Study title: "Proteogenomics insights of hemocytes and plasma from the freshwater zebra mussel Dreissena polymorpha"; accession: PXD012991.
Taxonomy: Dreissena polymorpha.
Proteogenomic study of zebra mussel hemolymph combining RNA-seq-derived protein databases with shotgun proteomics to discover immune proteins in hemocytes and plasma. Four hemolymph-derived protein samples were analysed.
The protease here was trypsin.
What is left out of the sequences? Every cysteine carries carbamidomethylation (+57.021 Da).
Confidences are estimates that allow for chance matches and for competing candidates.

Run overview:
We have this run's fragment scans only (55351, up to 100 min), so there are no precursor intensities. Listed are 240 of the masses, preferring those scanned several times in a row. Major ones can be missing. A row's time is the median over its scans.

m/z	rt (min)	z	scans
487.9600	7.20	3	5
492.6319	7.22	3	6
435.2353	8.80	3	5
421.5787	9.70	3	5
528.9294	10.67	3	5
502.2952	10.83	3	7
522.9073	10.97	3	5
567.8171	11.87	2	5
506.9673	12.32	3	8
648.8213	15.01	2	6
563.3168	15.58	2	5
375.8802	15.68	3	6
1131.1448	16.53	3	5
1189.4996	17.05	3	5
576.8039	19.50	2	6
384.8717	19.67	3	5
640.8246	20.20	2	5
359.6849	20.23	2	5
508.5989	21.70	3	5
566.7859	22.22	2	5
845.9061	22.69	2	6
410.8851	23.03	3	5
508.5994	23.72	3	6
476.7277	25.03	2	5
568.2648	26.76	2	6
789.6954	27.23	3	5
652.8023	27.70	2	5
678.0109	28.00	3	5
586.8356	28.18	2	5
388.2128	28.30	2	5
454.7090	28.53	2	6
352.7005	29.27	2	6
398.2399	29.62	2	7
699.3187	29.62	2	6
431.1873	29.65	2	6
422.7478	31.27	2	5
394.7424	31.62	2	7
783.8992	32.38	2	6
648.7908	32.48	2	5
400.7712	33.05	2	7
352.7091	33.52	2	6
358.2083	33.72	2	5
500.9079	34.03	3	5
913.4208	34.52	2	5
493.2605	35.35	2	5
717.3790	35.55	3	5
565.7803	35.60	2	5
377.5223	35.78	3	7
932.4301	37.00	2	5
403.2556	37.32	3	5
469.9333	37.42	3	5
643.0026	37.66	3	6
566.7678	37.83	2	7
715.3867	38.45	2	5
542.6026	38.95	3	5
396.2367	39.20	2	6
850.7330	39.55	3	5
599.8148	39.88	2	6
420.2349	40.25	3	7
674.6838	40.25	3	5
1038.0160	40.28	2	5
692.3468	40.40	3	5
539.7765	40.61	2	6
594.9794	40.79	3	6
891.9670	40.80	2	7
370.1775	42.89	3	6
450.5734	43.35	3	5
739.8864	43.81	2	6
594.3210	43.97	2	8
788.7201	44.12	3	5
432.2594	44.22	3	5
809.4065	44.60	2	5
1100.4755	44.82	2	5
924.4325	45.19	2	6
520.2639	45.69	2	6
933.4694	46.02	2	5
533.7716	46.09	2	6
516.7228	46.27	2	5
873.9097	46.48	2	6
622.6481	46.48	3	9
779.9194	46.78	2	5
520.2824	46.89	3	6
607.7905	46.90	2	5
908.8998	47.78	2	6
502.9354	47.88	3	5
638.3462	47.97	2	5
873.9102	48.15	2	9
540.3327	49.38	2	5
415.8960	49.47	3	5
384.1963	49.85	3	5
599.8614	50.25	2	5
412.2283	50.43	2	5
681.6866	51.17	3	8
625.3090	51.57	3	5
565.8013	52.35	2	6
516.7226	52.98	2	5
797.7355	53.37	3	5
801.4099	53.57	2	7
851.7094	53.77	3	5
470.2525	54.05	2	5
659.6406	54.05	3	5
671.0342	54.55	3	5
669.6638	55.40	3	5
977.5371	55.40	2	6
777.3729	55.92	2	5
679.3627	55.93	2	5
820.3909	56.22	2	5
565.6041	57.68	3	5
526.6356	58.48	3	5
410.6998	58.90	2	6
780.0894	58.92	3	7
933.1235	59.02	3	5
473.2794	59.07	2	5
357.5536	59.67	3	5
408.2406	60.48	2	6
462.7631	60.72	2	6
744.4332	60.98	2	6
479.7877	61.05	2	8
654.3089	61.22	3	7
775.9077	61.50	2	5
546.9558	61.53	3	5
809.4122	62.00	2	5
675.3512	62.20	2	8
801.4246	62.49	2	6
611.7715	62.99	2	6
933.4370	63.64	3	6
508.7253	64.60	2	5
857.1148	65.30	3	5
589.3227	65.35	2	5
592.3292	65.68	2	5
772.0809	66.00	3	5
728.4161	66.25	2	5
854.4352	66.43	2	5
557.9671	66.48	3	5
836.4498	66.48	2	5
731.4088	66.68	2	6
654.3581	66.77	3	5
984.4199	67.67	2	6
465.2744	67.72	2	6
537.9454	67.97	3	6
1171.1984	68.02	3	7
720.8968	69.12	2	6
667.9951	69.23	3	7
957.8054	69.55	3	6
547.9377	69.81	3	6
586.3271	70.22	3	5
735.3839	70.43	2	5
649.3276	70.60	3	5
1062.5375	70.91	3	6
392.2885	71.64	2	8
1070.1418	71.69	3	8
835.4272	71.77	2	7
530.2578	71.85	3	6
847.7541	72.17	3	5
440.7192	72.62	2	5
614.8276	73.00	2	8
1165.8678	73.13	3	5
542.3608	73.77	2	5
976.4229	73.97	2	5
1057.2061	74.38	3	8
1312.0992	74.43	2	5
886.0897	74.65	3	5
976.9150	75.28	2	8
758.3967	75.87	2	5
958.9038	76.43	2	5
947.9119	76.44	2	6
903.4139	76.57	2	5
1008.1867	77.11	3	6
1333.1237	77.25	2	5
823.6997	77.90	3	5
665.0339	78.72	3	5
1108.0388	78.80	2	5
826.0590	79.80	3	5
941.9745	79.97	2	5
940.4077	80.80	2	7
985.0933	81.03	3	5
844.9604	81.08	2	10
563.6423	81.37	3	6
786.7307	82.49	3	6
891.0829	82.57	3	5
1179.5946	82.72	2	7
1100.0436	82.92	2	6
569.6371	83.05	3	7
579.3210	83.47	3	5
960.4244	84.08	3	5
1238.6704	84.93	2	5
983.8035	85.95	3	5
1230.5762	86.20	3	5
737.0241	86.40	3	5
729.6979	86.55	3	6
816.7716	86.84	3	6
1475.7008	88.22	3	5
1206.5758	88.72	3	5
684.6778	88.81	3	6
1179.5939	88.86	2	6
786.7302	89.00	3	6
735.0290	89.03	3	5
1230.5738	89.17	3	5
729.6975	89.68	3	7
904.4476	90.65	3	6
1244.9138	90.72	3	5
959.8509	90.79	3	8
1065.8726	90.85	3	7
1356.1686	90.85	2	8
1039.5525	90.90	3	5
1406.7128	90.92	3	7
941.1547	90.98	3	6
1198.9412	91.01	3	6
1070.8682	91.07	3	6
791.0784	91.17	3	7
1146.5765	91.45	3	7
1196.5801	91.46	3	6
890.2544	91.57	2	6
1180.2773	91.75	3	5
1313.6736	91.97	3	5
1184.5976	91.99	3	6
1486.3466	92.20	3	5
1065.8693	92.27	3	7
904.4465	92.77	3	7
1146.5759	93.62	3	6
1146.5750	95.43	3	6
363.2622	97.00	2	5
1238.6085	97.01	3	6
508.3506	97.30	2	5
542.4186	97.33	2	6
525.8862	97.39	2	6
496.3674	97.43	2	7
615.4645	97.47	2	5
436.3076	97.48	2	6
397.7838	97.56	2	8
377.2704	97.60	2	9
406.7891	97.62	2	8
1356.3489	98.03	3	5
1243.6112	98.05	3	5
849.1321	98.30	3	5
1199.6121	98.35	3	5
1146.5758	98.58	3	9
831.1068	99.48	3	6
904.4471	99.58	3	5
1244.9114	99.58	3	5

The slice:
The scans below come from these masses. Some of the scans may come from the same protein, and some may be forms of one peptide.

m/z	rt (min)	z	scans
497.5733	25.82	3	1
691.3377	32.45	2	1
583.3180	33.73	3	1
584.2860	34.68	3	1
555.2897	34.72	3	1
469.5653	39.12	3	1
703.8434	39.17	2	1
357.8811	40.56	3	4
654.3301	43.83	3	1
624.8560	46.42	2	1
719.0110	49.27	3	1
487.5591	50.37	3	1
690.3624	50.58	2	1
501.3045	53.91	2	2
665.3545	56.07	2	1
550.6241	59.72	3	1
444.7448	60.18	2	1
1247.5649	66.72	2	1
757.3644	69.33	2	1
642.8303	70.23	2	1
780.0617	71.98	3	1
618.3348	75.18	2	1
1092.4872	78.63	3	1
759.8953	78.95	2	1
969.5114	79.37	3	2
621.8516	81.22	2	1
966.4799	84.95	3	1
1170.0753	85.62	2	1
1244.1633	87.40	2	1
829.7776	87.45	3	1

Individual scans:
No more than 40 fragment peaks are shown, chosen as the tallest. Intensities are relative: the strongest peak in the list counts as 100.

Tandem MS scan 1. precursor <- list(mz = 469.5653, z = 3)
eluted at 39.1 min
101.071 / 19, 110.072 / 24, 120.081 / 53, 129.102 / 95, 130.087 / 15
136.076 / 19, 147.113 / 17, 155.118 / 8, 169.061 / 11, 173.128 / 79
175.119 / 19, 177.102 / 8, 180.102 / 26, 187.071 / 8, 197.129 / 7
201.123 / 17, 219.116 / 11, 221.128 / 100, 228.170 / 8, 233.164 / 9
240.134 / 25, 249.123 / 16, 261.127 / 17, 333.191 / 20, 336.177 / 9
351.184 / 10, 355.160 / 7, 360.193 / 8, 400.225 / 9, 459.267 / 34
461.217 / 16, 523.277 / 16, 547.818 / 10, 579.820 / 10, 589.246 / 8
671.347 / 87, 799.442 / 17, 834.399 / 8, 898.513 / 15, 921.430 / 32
Identified fragments:
m/z 129.10: y1-H2O
m/z 921.43: y7
m/z 333.19: y2
m/z 147.11: y1
m/z 461.22: y7^2
m/z 130.09: y1-NH3
m/z 169.06: b2-H2O
m/z 351.18: y5-H2O^2
m/z 187.07: b2
m/z 834.40: y6
m/z 360.19: y5^2
m/z 355.16: b4-H2O
Proposed peptides:
* EGVSLSDEKEWK 0.99
From: arginine--tRNA ligase (DPMN_108006, A0A9D4QKG4)
Probable co-eluting peptide: TFIM(ox)VKPDGVQR (3+), giving y1 175.12, b2 249.12, y4 459.27, y6 671.35, y7 799.44, y8 898.51

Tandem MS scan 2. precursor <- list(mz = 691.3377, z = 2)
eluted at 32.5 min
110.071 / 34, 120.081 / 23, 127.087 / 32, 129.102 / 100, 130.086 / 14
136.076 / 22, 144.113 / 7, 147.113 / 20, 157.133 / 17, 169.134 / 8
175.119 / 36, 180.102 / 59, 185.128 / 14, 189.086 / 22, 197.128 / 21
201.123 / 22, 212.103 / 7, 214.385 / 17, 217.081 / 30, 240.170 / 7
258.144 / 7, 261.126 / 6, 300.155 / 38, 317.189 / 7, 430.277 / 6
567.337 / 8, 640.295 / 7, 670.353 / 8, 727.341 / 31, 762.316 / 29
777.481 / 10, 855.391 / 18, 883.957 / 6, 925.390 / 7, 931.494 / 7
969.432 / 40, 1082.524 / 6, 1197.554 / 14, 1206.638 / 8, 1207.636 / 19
Identified fragments:
m/z 969.43: y8
m/z 300.16: b3
m/z 175.12: y1
m/z 727.34: y6
m/z 136.08: Y immonium
m/z 855.39: y7
m/z 157.13: a2
m/z 185.13: b2
m/z 1197.55: y10
m/z 640.30: y5
m/z 1082.52: y9
Proposed peptides:
* LADINQSSQYSR 0.99
From: Nuclear pore complex protein Nup205 (DPMN_046259, A0A9D4D6I7)

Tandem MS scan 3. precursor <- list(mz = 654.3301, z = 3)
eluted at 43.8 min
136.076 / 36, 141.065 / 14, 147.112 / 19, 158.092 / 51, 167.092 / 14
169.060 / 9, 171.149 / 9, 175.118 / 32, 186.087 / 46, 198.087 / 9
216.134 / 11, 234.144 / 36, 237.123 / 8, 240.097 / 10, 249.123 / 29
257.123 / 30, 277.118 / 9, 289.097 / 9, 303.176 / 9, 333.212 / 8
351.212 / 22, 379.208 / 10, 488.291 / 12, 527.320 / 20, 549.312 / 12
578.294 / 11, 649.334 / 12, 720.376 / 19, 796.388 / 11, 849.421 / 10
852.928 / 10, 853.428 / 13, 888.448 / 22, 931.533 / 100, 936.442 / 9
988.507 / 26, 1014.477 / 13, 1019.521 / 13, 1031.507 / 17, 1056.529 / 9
Identified fragments:
m/z 158.09: a2
m/z 186.09: b2
m/z 234.14: y2
m/z 257.12: b3
m/z 888.45: y17^2
m/z 147.11: y1
m/z 853.43: y16^2 isotope
m/z 649.33: y6
m/z 216.13: y2-H2O
m/z 796.39: y15^2
m/z 578.29: y5
m/z 852.93: y16^2
m/z 240.10: b3-NH3
m/z 169.06: b2-NH3
m/z 936.44: y9
m/z 333.21: y3
Proposed peptides:
* NAAIIRAEGESEAANMVSK 0.99
From: Prohibitin (DPMN_007351, A0A9D4RVY5)

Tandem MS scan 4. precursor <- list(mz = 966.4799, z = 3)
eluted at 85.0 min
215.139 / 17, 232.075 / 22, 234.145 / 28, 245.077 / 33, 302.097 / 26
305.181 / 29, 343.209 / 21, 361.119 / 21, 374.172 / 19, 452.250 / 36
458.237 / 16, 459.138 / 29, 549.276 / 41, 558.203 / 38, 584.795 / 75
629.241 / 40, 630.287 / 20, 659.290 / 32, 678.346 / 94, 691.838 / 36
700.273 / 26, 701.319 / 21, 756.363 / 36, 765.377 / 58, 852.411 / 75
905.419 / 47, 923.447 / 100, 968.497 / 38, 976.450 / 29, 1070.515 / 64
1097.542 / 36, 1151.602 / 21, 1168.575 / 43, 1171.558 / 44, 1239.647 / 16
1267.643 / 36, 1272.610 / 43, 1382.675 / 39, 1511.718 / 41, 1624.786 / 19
Identified fragments: no assignments
Proposed peptides: none found

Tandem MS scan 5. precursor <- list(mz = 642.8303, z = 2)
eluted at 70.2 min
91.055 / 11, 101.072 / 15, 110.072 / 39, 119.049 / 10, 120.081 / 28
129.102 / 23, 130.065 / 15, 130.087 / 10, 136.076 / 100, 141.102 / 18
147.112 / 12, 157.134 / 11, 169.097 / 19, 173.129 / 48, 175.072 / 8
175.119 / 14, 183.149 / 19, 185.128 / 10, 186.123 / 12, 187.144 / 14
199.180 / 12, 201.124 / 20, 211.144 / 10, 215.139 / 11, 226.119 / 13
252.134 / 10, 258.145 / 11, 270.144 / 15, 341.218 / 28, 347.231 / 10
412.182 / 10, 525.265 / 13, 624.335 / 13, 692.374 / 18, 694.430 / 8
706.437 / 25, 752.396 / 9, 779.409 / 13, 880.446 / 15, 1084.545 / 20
Identified fragments:
m/z 173.13: a2
m/z 120.08: F immonium
m/z 1084.55: y10
m/z 201.12: b2
m/z 692.37: y6
m/z 880.45: y8
m/z 175.12: y1
m/z 779.41: y7
m/z 258.15: b3
Proposed peptides:
* SLGFTSPFSVSR 0.99
From: non-specific serine/threonine protein kinase (DPMN_027038, A0A9D4LWA3)

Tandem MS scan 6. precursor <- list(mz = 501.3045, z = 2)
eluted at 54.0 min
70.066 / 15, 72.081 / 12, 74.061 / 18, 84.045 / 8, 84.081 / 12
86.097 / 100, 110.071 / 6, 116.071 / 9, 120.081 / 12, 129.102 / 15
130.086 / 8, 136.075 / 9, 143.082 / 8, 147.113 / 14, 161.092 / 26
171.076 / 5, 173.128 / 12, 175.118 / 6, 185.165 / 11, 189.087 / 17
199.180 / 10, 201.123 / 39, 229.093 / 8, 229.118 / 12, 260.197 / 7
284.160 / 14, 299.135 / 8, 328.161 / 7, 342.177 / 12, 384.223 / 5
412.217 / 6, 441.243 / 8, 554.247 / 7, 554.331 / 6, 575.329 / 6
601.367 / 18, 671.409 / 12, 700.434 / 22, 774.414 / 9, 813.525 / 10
Identified fragments:
m/z 86.10: L/I immonium
m/z 201.12: internal-SL
m/z 161.09: a2
m/z 700.43: y6
m/z 601.37: y5
m/z 74.06: a1
m/z 189.09: b2
m/z 129.10: y1-H2O
m/z 147.11: y1
m/z 284.16: b3-H2O
m/z 84.08: K-NH3 immonium
m/z 173.13: internal-SL-CO
m/z 72.08: V immonium
m/z 342.18: internal-NNL
m/z 813.53: y7
m/z 130.09: y1-NH3
m/z 441.24: internal-LVNN
m/z 229.09: internal-NN
m/z 328.16: internal-VNN
m/z 260.20: y2
m/z 171.08: b2-H2O
Proposed peptides:
* TSLVNNLIK 0.99
From: non-specific serine/threonine protein kinase (DPMN_027038, A0A9D4LWA3)

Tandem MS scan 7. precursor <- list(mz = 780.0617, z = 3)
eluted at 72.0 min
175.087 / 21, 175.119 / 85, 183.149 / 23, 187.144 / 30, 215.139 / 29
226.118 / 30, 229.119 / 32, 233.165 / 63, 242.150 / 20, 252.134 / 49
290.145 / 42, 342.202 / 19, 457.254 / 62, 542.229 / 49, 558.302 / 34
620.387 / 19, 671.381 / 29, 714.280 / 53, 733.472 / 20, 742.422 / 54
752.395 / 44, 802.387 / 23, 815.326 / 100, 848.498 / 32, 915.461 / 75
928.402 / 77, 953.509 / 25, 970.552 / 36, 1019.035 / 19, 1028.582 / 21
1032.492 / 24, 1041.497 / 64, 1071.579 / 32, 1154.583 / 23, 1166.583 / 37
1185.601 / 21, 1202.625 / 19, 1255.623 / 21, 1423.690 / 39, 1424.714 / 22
Identified fragments:
m/z 815.33: y7
m/z 175.12: y1
m/z 928.40: y8
m/z 915.46: b8
m/z 1041.50: y9
m/z 714.28: y6
m/z 542.23: y4
m/z 752.40: b7
m/z 290.15: y2
m/z 1423.69: y13
m/z 1166.58: b11-H2O
m/z 229.12: internal-EV
m/z 187.14: internal-TL-CO
m/z 226.12: internal-PQ
m/z 215.14: internal-TL
m/z 1154.58: y10
m/z 183.15: a2
m/z 1255.62: y11
Proposed peptides:
* LPQGEVQYPATLLLTGDHDDR 0.98
From: Prolyl endopeptidase (DPMN_021458, A0A9D4S9Z4)

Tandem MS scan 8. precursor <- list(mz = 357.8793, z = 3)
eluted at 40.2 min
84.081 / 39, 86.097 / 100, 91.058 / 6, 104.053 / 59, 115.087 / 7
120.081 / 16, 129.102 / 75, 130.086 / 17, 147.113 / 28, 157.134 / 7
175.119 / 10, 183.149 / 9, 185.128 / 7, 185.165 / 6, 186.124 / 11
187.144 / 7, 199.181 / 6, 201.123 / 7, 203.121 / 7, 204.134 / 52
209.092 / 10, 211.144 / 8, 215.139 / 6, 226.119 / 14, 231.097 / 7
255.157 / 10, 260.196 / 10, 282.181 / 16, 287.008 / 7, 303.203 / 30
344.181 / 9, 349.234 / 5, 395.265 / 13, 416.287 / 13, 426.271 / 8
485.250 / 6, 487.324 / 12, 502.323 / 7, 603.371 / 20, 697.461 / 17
Identified fragments:
m/z 86.10: L/I immonium
m/z 129.10: y1-H2O
m/z 104.05: M immonium
m/z 204.13: y2
m/z 84.08: K-NH3 immonium
m/z 303.20: y3
m/z 147.11: y1
m/z 697.46: y7
m/z 130.09: y1-NH3
m/z 282.18: internal-PLA
m/z 395.27: internal-PLAL
m/z 416.29: y4
m/z 487.32: y5
m/z 186.12: y2-H2O
m/z 183.15: internal-PL-CO
m/z 211.14: internal-PL
m/z 157.13: internal-LA-CO
m/z 185.13: internal-LA
m/z 349.23: y7^2
Proposed peptides:
* MDKPLALVGK 0.99
From: Cytosol aminopeptidase (DPMN_167154, A0A9D4IYI9)

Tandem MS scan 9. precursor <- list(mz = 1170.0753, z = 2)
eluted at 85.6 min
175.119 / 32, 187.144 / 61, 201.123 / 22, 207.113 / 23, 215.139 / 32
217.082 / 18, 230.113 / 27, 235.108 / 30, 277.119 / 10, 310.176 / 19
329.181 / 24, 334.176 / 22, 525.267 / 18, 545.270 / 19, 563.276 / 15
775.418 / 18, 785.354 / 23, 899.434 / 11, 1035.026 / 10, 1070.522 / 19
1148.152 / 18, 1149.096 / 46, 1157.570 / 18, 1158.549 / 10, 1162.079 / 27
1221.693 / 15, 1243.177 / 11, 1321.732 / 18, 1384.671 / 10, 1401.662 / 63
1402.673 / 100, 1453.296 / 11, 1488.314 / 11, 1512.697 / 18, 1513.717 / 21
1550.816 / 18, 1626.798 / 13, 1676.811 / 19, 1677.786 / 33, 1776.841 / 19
Identified fragments:
m/z 1402.67: y13 isotope
m/z 1401.66: y13
m/z 235.11: b2
m/z 329.18: internal-VTQ
m/z 207.11: a2
m/z 785.35: y7
m/z 334.18: b3
m/z 1070.52: y10
m/z 1676.81: y15
m/z 545.27: b5-H2O
m/z 310.18: y2
m/z 1512.70: y14-NH3
m/z 1157.57: y11
m/z 525.27: y5
m/z 563.28: b5
m/z 1384.67: y13-NH3
Proposed peptides:
* SFVTQVFQPFSATLMEGGTYK at M+1 0.95
From: Uncharacterized protein (DPMN_029926, A0A9D4RGN5)

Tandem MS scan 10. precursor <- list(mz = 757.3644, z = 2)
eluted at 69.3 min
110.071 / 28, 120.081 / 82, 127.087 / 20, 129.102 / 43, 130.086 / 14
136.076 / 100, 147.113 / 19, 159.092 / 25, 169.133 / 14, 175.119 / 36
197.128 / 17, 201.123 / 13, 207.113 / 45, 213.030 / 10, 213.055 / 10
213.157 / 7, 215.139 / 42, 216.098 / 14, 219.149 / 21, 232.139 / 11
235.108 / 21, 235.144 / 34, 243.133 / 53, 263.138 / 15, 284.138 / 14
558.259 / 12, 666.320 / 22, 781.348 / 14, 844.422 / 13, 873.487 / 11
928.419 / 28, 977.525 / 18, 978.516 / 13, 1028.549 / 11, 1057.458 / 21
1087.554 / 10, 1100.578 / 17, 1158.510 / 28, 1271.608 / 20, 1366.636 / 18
Identified fragments:
m/z 120.08: F immonium
m/z 243.13: b2
m/z 215.14: a2
m/z 175.12: y1
m/z 1158.51: y9
m/z 928.42: y7
m/z 666.32: y5
m/z 1057.46: y8
m/z 781.35: y6
Proposed peptides:
* IEITEFDTENFR 0.99
From: Archease domain-containing protein (DPMN_072911, A0A9D4HA46)

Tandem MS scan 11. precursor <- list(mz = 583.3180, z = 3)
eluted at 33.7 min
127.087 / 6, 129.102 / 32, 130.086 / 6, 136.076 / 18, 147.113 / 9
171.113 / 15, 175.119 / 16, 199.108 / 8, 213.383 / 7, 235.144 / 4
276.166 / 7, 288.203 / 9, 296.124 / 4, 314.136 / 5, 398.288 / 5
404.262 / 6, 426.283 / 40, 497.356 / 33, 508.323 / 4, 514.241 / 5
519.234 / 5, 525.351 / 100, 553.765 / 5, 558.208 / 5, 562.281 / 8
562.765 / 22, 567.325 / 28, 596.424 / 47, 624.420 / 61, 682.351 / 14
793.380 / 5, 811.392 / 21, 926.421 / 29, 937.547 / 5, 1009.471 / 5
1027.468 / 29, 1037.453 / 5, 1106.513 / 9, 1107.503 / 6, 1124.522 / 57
Identified fragments:
m/z 525.35: b5
m/z 624.42: b6
m/z 1124.52: y9
m/z 596.42: a6
m/z 426.28: b4
m/z 497.36: a5
m/z 926.42: y7
m/z 1027.47: y8
m/z 567.33: y4
m/z 562.77: y9^2
m/z 811.39: y6
m/z 136.08: Y immonium
m/z 175.12: y1
m/z 171.11: internal-AV
m/z 682.35: y5
m/z 1106.51: y9-H2O
m/z 199.11: internal-PT
m/z 276.17: y2
m/z 1107.50: y9-NH3
m/z 404.26: y3
m/z 398.29: a4
m/z 793.38: y6-H2O
m/z 937.55: b9
m/z 314.14: internal-PTD
m/z 514.24: y8^2
m/z 558.21: internal-PTDED
m/z 553.77: y9-H2O^2
m/z 508.32: b5-NH3
m/z 296.12: internal-PTD-H2O
Proposed peptides:
* RAVVVVPTDEDYKTR 0.99
From: B30.2/SPRY domain-containing protein (DPMN_094977, A0A9D4R3C2)

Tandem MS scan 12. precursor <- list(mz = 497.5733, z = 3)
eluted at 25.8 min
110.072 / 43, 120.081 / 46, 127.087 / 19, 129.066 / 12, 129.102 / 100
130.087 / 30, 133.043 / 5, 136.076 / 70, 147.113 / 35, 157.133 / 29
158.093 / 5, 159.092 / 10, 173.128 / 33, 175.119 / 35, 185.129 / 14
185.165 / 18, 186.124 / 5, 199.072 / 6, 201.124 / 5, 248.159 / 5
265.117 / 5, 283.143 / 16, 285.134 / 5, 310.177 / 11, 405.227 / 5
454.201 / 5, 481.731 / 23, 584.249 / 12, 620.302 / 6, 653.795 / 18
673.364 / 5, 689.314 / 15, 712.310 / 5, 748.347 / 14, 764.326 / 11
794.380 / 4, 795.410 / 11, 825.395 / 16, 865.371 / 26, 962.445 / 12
Identified fragments:
m/z 129.10: y1-H2O
m/z 136.08: Y immonium
m/z 110.07: H immonium
m/z 147.11: y1
m/z 130.09: y1-NH3
m/z 157.13: a2
m/z 481.73: y7^2
m/z 653.80: y11^2
m/z 825.40: y6
m/z 689.31: y12^2
m/z 185.13: b2
m/z 129.07: internal-AG
m/z 584.25: y4
m/z 962.45: y7
m/z 310.18: y2
m/z 133.04: C(cam) immonium
m/z 712.31: y5
Proposed peptides:
* IAGASEHLQNCYK 0.99
From: DUF7789 domain-containing protein (DPMN_179135, A0A9D4EC86)

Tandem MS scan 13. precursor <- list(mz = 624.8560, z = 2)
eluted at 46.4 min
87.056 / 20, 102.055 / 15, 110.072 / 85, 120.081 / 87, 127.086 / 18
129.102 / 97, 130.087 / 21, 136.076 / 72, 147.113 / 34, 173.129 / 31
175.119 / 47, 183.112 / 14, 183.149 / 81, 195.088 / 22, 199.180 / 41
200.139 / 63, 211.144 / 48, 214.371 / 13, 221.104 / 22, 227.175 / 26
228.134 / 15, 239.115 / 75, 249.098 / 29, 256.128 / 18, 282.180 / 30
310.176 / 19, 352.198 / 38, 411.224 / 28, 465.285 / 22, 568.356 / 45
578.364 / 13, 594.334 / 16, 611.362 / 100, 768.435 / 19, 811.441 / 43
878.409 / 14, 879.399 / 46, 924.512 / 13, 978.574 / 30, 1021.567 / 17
Identified fragments:
m/z 611.36: y5
m/z 200.14: a2
m/z 175.12: y1
m/z 811.44: y7
m/z 282.18: internal-PLA
m/z 411.22: internal-PLAE
m/z 87.06: a1
m/z 594.33: y5-NH3
m/z 228.13: b2
m/z 102.06: E immonium
Proposed peptides:
* NLPLAEPPAK(carb)R 0.90
From: B30.2/SPRY domain-containing protein (DPMN_094977, A0A9D4R3C2)

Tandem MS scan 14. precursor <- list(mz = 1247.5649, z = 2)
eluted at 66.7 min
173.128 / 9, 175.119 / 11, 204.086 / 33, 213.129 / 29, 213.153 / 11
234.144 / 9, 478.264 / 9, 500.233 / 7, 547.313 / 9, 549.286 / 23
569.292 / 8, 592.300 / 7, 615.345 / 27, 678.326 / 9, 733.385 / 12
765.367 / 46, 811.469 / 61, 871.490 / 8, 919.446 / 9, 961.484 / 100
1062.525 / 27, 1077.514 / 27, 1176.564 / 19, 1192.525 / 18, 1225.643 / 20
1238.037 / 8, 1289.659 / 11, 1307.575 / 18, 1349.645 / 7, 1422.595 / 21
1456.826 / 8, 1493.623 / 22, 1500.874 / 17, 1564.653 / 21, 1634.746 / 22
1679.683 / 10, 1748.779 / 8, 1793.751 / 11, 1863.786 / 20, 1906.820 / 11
Identified fragments:
m/z 961.48: y9
m/z 765.37: y7
m/z 1062.53: y10
m/z 549.29: y5
m/z 1634.75: y15
m/z 1863.79: y17
m/z 1176.56: y11
m/z 1289.66: y12
m/z 678.33: y6
m/z 234.14: y2
m/z 1748.78: y16
m/z 500.23: b5-H2O
Proposed peptides:
* TTLDSLDNDDDLNTPVSESDLSK 0.99
From: non-specific serine/threonine protein kinase (DPMN_027038, A0A9D4LWA3)

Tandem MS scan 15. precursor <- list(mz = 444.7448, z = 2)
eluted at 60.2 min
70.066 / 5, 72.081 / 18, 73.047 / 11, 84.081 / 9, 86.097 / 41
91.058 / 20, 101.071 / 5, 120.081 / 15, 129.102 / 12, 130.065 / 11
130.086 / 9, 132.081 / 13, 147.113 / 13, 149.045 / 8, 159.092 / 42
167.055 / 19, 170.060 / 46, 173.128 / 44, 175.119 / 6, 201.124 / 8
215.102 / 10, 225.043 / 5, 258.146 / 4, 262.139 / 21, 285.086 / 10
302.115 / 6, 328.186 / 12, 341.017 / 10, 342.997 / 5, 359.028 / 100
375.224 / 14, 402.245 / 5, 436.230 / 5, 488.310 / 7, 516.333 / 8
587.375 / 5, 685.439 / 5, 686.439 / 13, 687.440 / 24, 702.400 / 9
Identified fragments:
m/z 159.09: W immonium
m/z 86.10: L/I immonium
m/z 262.14: y2
m/z 72.08: V immonium
m/z 375.22: y3
m/z 147.11: y1
m/z 328.19: internal-DVL
m/z 129.10: y1-H2O
m/z 84.08: K-NH3 immonium
m/z 130.09: y1-NH3
m/z 702.40: y6
m/z 488.31: y4
m/z 302.12: b2
m/z 587.38: y5
m/z 436.23: parent-NH3^2
Proposed peptides:
* WDVLIDK 0.99
From: B30.2/SPRY domain-containing protein (DPMN_094977, A0A9D4R3C2)

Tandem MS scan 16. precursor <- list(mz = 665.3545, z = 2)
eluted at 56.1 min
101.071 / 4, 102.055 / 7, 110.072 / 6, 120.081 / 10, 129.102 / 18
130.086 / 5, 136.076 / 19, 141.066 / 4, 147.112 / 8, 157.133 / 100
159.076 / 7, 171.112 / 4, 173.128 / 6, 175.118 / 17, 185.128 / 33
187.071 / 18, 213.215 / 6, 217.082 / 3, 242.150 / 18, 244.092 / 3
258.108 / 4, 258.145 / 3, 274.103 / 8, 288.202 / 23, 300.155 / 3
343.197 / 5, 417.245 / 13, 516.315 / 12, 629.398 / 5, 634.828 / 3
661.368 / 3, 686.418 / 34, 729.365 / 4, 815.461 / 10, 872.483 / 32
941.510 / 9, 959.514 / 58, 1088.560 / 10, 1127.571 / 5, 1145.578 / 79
Identified fragments:
m/z 157.13: a2
m/z 1145.58: y11
m/z 959.51: y9
m/z 686.42: y6
m/z 185.13: b2
m/z 872.48: y8
m/z 288.20: y2
m/z 187.07: internal-GE
m/z 242.15: b3
m/z 175.12: y1
m/z 417.25: y3
m/z 516.32: y4
m/z 815.46: y7
m/z 1088.56: y10
m/z 941.51: y9-H2O
m/z 274.10: internal-GES
m/z 102.06: E immonium
m/z 159.08: internal-GE-CO
m/z 1127.57: y11-H2O
m/z 629.40: y5
m/z 171.11: internal-IG
m/z 300.16: internal-IGE
m/z 217.08: internal-ES
m/z 244.09: internal-GEG
Proposed peptides:
* AIGESGEGLVELR 0.99
From: Prohibitin (DPMN_007351, A0A9D4RVY5)

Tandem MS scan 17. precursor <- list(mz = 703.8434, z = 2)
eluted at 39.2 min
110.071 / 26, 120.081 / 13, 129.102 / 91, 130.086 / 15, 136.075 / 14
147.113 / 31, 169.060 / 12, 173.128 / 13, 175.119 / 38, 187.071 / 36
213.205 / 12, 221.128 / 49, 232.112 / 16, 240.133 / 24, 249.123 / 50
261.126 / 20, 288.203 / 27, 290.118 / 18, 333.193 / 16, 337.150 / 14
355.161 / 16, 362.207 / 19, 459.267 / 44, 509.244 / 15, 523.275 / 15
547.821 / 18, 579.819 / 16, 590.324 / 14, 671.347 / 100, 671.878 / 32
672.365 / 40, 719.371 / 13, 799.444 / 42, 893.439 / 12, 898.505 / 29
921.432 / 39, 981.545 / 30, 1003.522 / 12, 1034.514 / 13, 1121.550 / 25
The same neutral mass as scan 1, in a different charge state and at about the same time. Shared peaks include that scan's b2, y1, y2 and y7.
Identified fragments:
m/z 129.10: y1-H2O
m/z 921.43: y7
m/z 187.07: b2
m/z 147.11: y1
m/z 1121.55: y9
m/z 355.16: b4-H2O
m/z 333.19: y2
m/z 130.09: y1-NH3
m/z 509.24: y8-NH3^2
m/z 590.32: y4
m/z 1034.51: y8
m/z 719.37: y5
m/z 169.06: b2-H2O
Proposed peptides:
* EGVSLSDEKEWK 0.99
From: arginine--tRNA ligase (DPMN_108006, A0A9D4QKG4)
Probable co-eluting peptide: TFIM(ox)VKPDGVQR (2+), giving y1 175.12, b2 249.12, b3 362.21, y4 459.27, y6 671.35, y7 799.44, y8 898.51

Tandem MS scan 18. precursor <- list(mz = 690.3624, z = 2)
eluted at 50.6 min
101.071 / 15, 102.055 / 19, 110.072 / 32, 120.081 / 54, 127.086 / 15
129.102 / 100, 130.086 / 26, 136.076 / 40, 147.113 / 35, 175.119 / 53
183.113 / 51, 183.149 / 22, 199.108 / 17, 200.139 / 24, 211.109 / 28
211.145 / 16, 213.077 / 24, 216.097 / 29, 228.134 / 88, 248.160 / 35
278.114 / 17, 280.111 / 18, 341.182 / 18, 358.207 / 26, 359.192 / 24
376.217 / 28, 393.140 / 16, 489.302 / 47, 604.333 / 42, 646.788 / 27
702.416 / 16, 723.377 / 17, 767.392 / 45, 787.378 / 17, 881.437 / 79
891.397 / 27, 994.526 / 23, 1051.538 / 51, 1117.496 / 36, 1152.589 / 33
Identified fragments:
m/z 129.10: y1-H2O
m/z 228.13: b2
m/z 881.44: y7
m/z 1051.54: y9
m/z 489.30: y4
m/z 767.39: y6
m/z 604.33: y5
m/z 136.08: Y immonium
m/z 147.11: y1
m/z 248.16: y2
m/z 1152.59: y10
m/z 216.10: internal-NT
m/z 211.11: b2-NH3
m/z 376.22: y3
m/z 130.09: y1-NH3
m/z 358.21: y3-H2O
m/z 359.19: y3-NH3
m/z 200.14: a2
m/z 994.53: y8
m/z 278.11: internal-NY
m/z 393.14: internal-NYD
m/z 101.07: Q immonium
Proposed peptides:
* LNTGLNYDLQTK 0.99
From: Uncharacterized protein (DPMN_029926, A0A9D4RGN5)

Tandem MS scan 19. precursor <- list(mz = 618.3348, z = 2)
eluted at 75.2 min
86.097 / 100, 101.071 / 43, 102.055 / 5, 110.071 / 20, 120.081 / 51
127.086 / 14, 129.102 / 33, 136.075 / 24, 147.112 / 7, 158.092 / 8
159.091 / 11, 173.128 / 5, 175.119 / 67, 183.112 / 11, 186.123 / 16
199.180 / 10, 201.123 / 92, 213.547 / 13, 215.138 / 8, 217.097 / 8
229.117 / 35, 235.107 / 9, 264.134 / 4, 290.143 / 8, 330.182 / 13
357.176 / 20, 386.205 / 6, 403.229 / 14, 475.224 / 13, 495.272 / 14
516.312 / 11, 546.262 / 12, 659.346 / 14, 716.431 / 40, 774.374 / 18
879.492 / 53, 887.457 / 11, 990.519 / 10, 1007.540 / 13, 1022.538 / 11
Identified fragments:
m/z 86.10: L/I immonium
m/z 201.12: a2
m/z 175.12: y1
m/z 879.49: y7
m/z 101.07: Q immonium
m/z 716.43: y6
m/z 229.12: b2
m/z 136.08: Y immonium
m/z 357.18: b3
m/z 495.27: y8-H2O^2
m/z 403.23: y3
m/z 1007.54: y8
m/z 516.31: y4
m/z 990.52: y8-NH3
m/z 158.09: y1-NH3
m/z 215.14: internal-TL
m/z 290.14: y2
m/z 386.21: y3-NH3
Proposed peptides:
* DLQYVTLLDR 0.99
From: Nuclear pore complex protein Nup205 (DPMN_046259, A0A9D4D6I7)

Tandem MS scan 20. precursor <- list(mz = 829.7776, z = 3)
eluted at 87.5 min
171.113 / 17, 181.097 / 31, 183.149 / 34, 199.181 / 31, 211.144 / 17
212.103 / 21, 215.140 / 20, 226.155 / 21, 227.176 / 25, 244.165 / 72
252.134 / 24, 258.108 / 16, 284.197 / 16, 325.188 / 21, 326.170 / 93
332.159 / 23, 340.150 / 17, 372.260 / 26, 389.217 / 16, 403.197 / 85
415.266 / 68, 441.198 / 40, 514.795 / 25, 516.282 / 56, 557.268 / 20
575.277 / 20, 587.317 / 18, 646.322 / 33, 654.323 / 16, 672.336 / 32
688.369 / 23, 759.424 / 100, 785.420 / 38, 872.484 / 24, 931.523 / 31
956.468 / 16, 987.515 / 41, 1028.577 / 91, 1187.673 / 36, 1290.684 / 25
Identified fragments:
m/z 326.17: internal-IDP
m/z 1028.58: y10
m/z 403.20: internal-APAY
m/z 244.17: y2
m/z 516.28: internal-PAYAI
m/z 987.52: b10
m/z 441.20: internal-DPID
m/z 199.18: a2
m/z 931.52: y9
m/z 514.80: y10^2
m/z 1290.68: y12
m/z 227.18: b2
m/z 872.48: b9
m/z 688.37: b7
m/z 332.16: internal-PAY
m/z 226.16: y2-H2O
m/z 389.22: internal-LGFA
m/z 284.20: b3
m/z 258.11: internal-ADA
Proposed peptides:
* ILGFADAAIDPIDFPTAPAYAIPK 0.90
From: acetyl-CoA C-acetyltransferase (DPMN_055698, A0A9D4CQF0)

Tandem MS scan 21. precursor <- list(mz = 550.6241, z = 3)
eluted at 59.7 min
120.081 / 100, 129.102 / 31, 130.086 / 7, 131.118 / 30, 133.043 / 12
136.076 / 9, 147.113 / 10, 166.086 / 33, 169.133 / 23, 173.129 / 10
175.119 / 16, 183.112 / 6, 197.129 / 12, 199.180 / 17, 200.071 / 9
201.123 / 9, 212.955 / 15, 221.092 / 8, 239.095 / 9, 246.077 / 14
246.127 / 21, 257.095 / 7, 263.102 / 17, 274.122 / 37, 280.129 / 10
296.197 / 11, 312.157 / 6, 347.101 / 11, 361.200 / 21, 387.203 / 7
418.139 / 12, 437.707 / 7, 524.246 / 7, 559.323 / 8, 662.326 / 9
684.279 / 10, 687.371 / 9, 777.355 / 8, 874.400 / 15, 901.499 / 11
Identified fragments:
m/z 120.08: F immonium
m/z 274.12: b2
m/z 166.09: y1
m/z 246.13: a2
m/z 263.10: y2-NH3
m/z 133.04: C(cam) immonium
m/z 280.13: y2
m/z 387.20: b3
Proposed peptides:
* LCLSKDDKITPVNF 0.90
From: non-specific serine/threonine protein kinase (DPMN_027038, A0A9D4LWA3)

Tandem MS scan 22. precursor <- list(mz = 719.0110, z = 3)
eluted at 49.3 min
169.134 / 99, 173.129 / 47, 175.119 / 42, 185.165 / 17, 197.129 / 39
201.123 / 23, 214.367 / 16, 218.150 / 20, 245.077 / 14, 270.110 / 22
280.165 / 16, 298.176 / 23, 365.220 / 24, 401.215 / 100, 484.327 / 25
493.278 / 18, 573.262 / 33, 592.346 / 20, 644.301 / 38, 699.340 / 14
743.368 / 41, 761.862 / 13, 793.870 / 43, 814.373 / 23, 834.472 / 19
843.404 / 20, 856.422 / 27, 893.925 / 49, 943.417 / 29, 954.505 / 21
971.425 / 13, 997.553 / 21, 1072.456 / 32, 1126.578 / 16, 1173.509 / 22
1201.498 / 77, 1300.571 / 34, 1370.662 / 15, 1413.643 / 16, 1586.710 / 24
Identified fragments:
m/z 893.93: y15^2
m/z 793.87: y13^2
m/z 365.22: y3
m/z 1586.71: y13
m/z 201.12: y2-NH3
m/z 298.18: internal-PVT
m/z 270.11: b3
m/z 997.55: y8
m/z 218.15: y2
m/z 592.35: y5
m/z 843.40: y14^2
m/z 834.47: y7
m/z 493.28: y4
m/z 280.17: internal-PVT-H2O
m/z 1126.58: y9
m/z 1370.66: y11
Proposed peptides:
* GDPVTVSEDEEYNKVQFAK 0.99
From: acetyl-CoA C-acetyltransferase (DPMN_055698, A0A9D4CQF0)

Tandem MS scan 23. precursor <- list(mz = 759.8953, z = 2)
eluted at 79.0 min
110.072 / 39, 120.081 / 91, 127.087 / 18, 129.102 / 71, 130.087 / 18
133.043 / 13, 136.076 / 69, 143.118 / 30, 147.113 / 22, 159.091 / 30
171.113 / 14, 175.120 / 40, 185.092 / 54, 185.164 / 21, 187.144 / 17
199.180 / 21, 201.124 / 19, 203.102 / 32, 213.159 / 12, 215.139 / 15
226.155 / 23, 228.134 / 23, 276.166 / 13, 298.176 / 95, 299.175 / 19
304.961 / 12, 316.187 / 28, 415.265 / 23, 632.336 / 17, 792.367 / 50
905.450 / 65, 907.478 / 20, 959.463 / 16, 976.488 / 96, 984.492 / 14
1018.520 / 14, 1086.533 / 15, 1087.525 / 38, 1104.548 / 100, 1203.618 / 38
Identified fragments:
m/z 1104.55: y9
m/z 976.49: y8
m/z 298.18: b3-H2O
m/z 905.45: y7
m/z 185.09: b2-H2O
m/z 792.37: y6
m/z 175.12: y1
m/z 1203.62: y10
m/z 1087.53: y9-NH3
m/z 203.10: b2
m/z 316.19: b3
m/z 228.13: internal-VQ
m/z 185.16: internal-LV-CO
m/z 632.34: y5
m/z 187.14: internal-TL-CO
m/z 959.46: y8-NH3
m/z 1086.53: y9-H2O
m/z 215.14: internal-TL
m/z 133.04: C(cam) immonium
m/z 276.17: y2
m/z 213.16: internal-LV
Proposed peptides:
* TTLVQALCNELTR 0.90
From: Peroxisomal ATPase PEX1 (DPMN_139144, A0A9D4G5S8)

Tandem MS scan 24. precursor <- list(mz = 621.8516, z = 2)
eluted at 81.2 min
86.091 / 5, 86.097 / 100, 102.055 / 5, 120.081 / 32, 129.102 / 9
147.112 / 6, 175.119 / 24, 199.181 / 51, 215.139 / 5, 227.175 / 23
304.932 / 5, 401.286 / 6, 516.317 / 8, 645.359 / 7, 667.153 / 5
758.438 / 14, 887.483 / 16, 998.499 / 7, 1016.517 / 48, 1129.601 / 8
Identified fragments:
m/z 86.10: L/I immonium
m/z 199.18: a2
m/z 1016.52: y8
m/z 175.12: y1
m/z 227.18: b2
m/z 887.48: y7
m/z 758.44: y6
m/z 1129.60: y9
m/z 516.32: y4
m/z 645.36: y5
m/z 401.29: y3
m/z 102.06: E immonium
Proposed peptides:
* ILEEIEDILR 0.99
From: Nuclear pore complex protein Nup205 (DPMN_046259, A0A9D4D6I7)

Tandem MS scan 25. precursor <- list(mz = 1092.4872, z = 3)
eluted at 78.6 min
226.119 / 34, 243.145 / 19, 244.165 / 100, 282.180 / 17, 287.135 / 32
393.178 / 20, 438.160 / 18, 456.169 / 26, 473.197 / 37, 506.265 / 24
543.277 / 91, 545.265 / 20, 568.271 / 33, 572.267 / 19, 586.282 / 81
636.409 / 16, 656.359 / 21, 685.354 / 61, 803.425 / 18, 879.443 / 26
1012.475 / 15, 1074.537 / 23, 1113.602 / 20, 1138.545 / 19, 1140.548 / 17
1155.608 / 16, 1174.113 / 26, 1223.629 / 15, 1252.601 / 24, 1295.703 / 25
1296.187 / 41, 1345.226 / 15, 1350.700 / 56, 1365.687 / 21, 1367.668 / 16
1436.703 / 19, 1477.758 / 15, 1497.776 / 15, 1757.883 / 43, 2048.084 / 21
Identified fragments:
m/z 1350.70: y11
m/z 1757.88: y14
m/z 287.14: b3
m/z 879.44: y14^2
m/z 506.27: y4
m/z 393.18: y3
m/z 1140.55: y9
m/z 1497.78: y12
m/z 1012.48: y8
Proposed peptides:
* NTAYECNFGAMEEPYFPIKEDYVLMDK at M+1 0.85
From: B30.2/SPRY domain-containing protein (DPMN_094977, A0A9D4R3C2)

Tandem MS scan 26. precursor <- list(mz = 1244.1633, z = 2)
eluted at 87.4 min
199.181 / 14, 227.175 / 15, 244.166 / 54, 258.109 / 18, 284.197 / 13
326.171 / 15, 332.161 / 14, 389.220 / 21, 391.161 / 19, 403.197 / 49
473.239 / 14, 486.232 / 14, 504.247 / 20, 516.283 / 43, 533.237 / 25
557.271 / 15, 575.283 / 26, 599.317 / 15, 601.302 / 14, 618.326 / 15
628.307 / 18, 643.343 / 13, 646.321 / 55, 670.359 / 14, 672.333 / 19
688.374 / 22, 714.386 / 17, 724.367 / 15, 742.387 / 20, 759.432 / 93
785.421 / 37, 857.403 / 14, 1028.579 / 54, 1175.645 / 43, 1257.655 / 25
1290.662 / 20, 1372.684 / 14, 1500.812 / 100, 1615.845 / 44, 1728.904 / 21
Same neutral mass as scan 20, in a different charge state and at about the same time. Recurring here: scan 20's b2, b3, b7, y2, y10 and y12.
Identified fragments:
m/z 1500.81: y14
m/z 759.43: y7
m/z 244.17: y2
m/z 1028.58: y10
m/z 403.20: internal-APAY
m/z 1615.85: y15
m/z 516.28: internal-PAYAI
m/z 1175.65: y11
m/z 688.37: b7
m/z 389.22: internal-LGFA
m/z 1290.66: y12
m/z 742.39: y14-NH3^2
m/z 391.16: internal-GFAD
m/z 258.11: internal-ADA
m/z 227.18: b2
m/z 599.32: b6-H2O
m/z 326.17: internal-IDP
m/z 332.16: internal-PAY
m/z 601.30: internal-PTAPAY
m/z 670.36: b7-H2O
m/z 473.24: internal-PIDF
m/z 199.18: a2
m/z 284.20: b3
Proposed peptides:
* ILGFADAAIDPIDFPTAPAYAIPK 0.90
From: acetyl-CoA C-acetyltransferase (DPMN_055698, A0A9D4CQF0)

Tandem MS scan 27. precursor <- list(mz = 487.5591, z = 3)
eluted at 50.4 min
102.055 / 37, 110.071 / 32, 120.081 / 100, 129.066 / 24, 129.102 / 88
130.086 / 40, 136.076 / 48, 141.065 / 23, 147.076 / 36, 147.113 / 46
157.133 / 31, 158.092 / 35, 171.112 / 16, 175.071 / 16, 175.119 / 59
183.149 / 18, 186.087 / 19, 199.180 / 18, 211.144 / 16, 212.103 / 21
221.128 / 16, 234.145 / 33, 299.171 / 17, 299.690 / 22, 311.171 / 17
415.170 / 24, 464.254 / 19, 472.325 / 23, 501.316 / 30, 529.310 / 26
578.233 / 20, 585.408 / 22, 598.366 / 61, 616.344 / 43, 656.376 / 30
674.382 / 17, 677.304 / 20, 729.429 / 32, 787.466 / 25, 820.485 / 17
Identified fragments:
m/z 120.08: F immonium
m/z 129.10: y1-H2O
m/z 136.08: Y immonium
m/z 147.11: y1
m/z 130.09: y1-NH3
m/z 102.06: E immonium
m/z 147.08: a2
m/z 234.15: y2
m/z 464.25: y7^2
m/z 175.07: b2
Proposed peptides:
* SSEDDLRNYFSK 0.90
From: TAR DNA-binding protein 43 (DPMN_175724, A0A9D4E8P3)

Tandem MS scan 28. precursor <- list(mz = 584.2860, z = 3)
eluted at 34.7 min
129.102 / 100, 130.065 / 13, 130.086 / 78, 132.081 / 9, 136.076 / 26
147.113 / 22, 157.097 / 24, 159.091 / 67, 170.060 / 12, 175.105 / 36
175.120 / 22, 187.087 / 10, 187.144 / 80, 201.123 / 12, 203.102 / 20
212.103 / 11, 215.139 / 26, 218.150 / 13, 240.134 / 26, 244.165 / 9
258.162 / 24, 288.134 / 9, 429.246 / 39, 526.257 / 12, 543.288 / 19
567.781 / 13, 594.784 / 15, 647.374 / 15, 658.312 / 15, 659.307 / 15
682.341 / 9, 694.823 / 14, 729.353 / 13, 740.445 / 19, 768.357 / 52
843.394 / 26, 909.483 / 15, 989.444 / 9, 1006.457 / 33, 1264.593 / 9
Identified fragments:
m/z 129.10: y1-H2O
m/z 130.09: y1-NH3
m/z 159.09: W immonium
m/z 429.25: y4
m/z 1006.46: y9
m/z 136.08: Y immonium
m/z 843.39: y8
m/z 147.11: y1
m/z 203.10: b2
m/z 543.29: y5
m/z 658.31: y6
m/z 729.35: y7
m/z 567.78: y10^2
m/z 218.15: y2
m/z 526.26: y5-NH3
m/z 201.12: y2-NH3
m/z 212.10: internal-NP
m/z 288.13: internal-TW
Proposed peptides:
* TTWVEKYNADNPNAK 0.99
From: B30.2/SPRY domain-containing protein (DPMN_094977, A0A9D4R3C2)

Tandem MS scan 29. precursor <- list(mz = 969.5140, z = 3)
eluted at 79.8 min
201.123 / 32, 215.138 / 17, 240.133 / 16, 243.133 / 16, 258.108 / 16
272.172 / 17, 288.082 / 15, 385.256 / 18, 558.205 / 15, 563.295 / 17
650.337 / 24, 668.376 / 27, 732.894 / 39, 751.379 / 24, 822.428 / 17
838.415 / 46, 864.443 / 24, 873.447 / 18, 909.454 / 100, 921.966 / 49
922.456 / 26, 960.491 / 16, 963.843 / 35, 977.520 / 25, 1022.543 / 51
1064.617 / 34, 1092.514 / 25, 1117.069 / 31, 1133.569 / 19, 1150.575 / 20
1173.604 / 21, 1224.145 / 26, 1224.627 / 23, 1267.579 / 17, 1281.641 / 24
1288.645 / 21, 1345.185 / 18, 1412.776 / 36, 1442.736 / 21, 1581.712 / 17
Identified fragments:
m/z 921.97: b16^2
m/z 732.89: y12^2
m/z 963.84: parent-NH3^3
m/z 1064.62: y9
m/z 201.12: b2
m/z 1117.07: y19-NH3^2
m/z 668.38: y11^2
m/z 1224.15: y21-NH3^2
m/z 864.44: b15^2
m/z 1442.74: b13
m/z 1288.65: y22-NH3^2
m/z 1173.60: y20-NH3^2
m/z 1345.19: y23-NH3^2
Proposed peptides:
* SILETIANESVREERDYLLLTGQTR 0.60
From: non-specific serine/threonine protein kinase (DPMN_027038, A0A9D4LWA3), if the peptide is right
Probable co-eluting peptide: EKLCYVALDFEQEMQIASTSSSLEK (3+), giving y6 650.34, y7 751.38, y8 838.42, y9 909.45, y10 1022.54, y12 1281.64

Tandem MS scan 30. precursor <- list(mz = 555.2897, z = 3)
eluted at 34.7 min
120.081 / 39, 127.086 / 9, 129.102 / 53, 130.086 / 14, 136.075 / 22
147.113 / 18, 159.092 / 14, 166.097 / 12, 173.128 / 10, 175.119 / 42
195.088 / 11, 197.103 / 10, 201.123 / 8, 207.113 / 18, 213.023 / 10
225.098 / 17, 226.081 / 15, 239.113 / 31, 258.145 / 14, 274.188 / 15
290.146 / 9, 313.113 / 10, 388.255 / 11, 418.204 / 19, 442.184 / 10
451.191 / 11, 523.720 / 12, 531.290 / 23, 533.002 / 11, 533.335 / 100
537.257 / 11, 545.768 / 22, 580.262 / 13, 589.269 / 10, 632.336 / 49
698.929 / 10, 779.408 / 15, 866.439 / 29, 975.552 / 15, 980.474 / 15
Identified fragments:
m/z 129.10: y1-H2O
m/z 239.11: b2
m/z 136.08: Y immonium
m/z 147.11: y1
m/z 975.55: y8
m/z 130.09: y1-NH3
m/z 258.15: y2-NH3
m/z 580.26: b10-H2O^2
m/z 523.72: b9-H2O^2
m/z 388.26: y3
m/z 451.19: b8^2
m/z 589.27: b10^2
m/z 442.18: b8-H2O^2
Proposed peptides:
* HTPESHPDYLVLQK 0.90
From: Active breakpoint cluster region-related protein (DPMN_100227, A0A9D4LGM8)

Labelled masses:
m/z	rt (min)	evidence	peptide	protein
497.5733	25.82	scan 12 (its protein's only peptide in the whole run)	IAGASEHLQNCYK	DUF7789 domain-containing protein (A0A9D4EC86) (rests on one peptide)
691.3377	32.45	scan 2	LADINQSSQYSR	Nuclear pore complex protein Nup205 (A0A9D4D6I7)
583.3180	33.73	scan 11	RAVVVVPTDEDYKTR	B30.2/SPRY domain-containing protein (A0A9D4R3C2)
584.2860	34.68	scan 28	TTWVEKYNADNPNAK	B30.2/SPRY domain-containing protein (A0A9D4R3C2)
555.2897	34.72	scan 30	HTPESHPDYLVLQK	Active breakpoint cluster region-related protein (A0A9D4LGM8)
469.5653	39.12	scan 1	EGVSLSDEKEWK	arginine--tRNA ligase (A0A9D4QKG4)
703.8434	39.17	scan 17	EGVSLSDEKEWK	arginine--tRNA ligase (A0A9D4QKG4)
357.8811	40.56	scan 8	MDKPLALVGK	Cytosol aminopeptidase (A0A9D4IYI9)
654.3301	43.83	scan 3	NAAIIRAEGESEAANMVSK	Prohibitin (A0A9D4RVY5)
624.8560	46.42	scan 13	NLPLAEPPAK(carb)R	B30.2/SPRY domain-containing protein (A0A9D4R3C2)
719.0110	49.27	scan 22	GDPVTVSEDEEYNKVQFAK	acetyl-CoA C-acetyltransferase (A0A9D4CQF0)
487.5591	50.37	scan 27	SSEDDLRNYFSK	TAR DNA-binding protein 43 (A0A9D4E8P3)
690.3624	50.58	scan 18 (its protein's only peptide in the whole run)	LNTGLNYDLQTK	Uncharacterized protein (A0A9D4RGN5) (rests on one peptide)
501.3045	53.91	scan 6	TSLVNNLIK	non-specific serine/threonine protein kinase (A0A9D4LWA3)
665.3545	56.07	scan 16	AIGESGEGLVELR	Prohibitin (A0A9D4RVY5)
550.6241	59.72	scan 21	LCLSKDDKITPVNF	non-specific serine/threonine protein kinase (A0A9D4LWA3)
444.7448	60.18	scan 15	WDVLIDK	B30.2/SPRY domain-containing protein (A0A9D4R3C2)
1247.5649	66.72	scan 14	TTLDSLDNDDDLNTPVSESDLSK	non-specific serine/threonine protein kinase (A0A9D4LWA3)
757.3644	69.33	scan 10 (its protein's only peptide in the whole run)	IEITEFDTENFR	Archease domain-containing protein (A0A9D4HA46) (rests on one peptide)
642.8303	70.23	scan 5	SLGFTSPFSVSR	non-specific serine/threonine protein kinase (A0A9D4LWA3)
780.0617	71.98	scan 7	LPQGEVQYPATLLLTGDHDDR	Prolyl endopeptidase (A0A9D4S9Z4)
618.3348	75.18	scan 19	DLQYVTLLDR	Nuclear pore complex protein Nup205 (A0A9D4D6I7)
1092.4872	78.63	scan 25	NTAYECNFGAMEEPYFPIKEDYVLMDK at M+1	B30.2/SPRY domain-containing protein (A0A9D4R3C2)
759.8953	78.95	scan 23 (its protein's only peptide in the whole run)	TTLVQALCNELTR	Peroxisomal ATPase PEX1 (A0A9D4G5S8) (rests on one peptide)
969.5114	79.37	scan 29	SILETIANESVREERDYLLLTGQTR (uncertain)	non-specific serine/threonine protein kinase (A0A9D4LWA3), if the peptide is right
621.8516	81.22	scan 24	ILEEIEDILR	Nuclear pore complex protein Nup205 (A0A9D4D6I7)
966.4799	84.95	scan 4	unlabelled	-
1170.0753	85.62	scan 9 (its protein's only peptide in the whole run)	SFVTQVFQPFSATLMEGGTYK at M+1	Uncharacterized protein (A0A9D4RGN5) (rests on one peptide)
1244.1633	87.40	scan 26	ILGFADAAIDPIDFPTAPAYAIPK	acetyl-CoA C-acetyltransferase (A0A9D4CQF0)
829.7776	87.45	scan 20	ILGFADAAIDPIDFPTAPAYAIPK	acetyl-CoA C-acetyltransferase (A0A9D4CQF0)

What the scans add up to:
- Scans 2, 19 and 24: 3 peptides of Nuclear pore complex protein Nup205 (DPMN_046259, A0A9D4D6I7). These scans cover residues 775-786, 870-879 and 979-988 of its 1644 residues.
- Scans 3 and 16: 2 peptides of Prohibitin (DPMN_007351, A0A9D4RVY5). These scans cover residues 154-185 of its 219 residues.
- Scans 5, 6, 14 and 21: 4 peptides of non-specific serine/threonine protein kinase (DPMN_027038, A0A9D4LWA3). These scans cover residues 71-82, 165-173, 838-860 and 929-942 of its 942 residues. Scan 29 may belong here too.
- Scans 9 and 18: 2 peptides of Uncharacterized protein (DPMN_029926, A0A9D4RGN5). These scans cover residues 83-103 and 127-138 of its 463 residues.
- Scans 11, 13, 15, 25 and 28: 5 peptides of B30.2/SPRY domain-containing protein (DPMN_094977, A0A9D4R3C2). These scans cover residues 459-485, 518-532, 560-566, 610-624 and 684-694 of its 1048 residues.
- Scans 20, 22 and 26: 2 peptides of acetyl-CoA C-acetyltransferase (DPMN_055698, A0A9D4CQF0). These scans cover residues 234-252 and 300-323 of its 415 residues.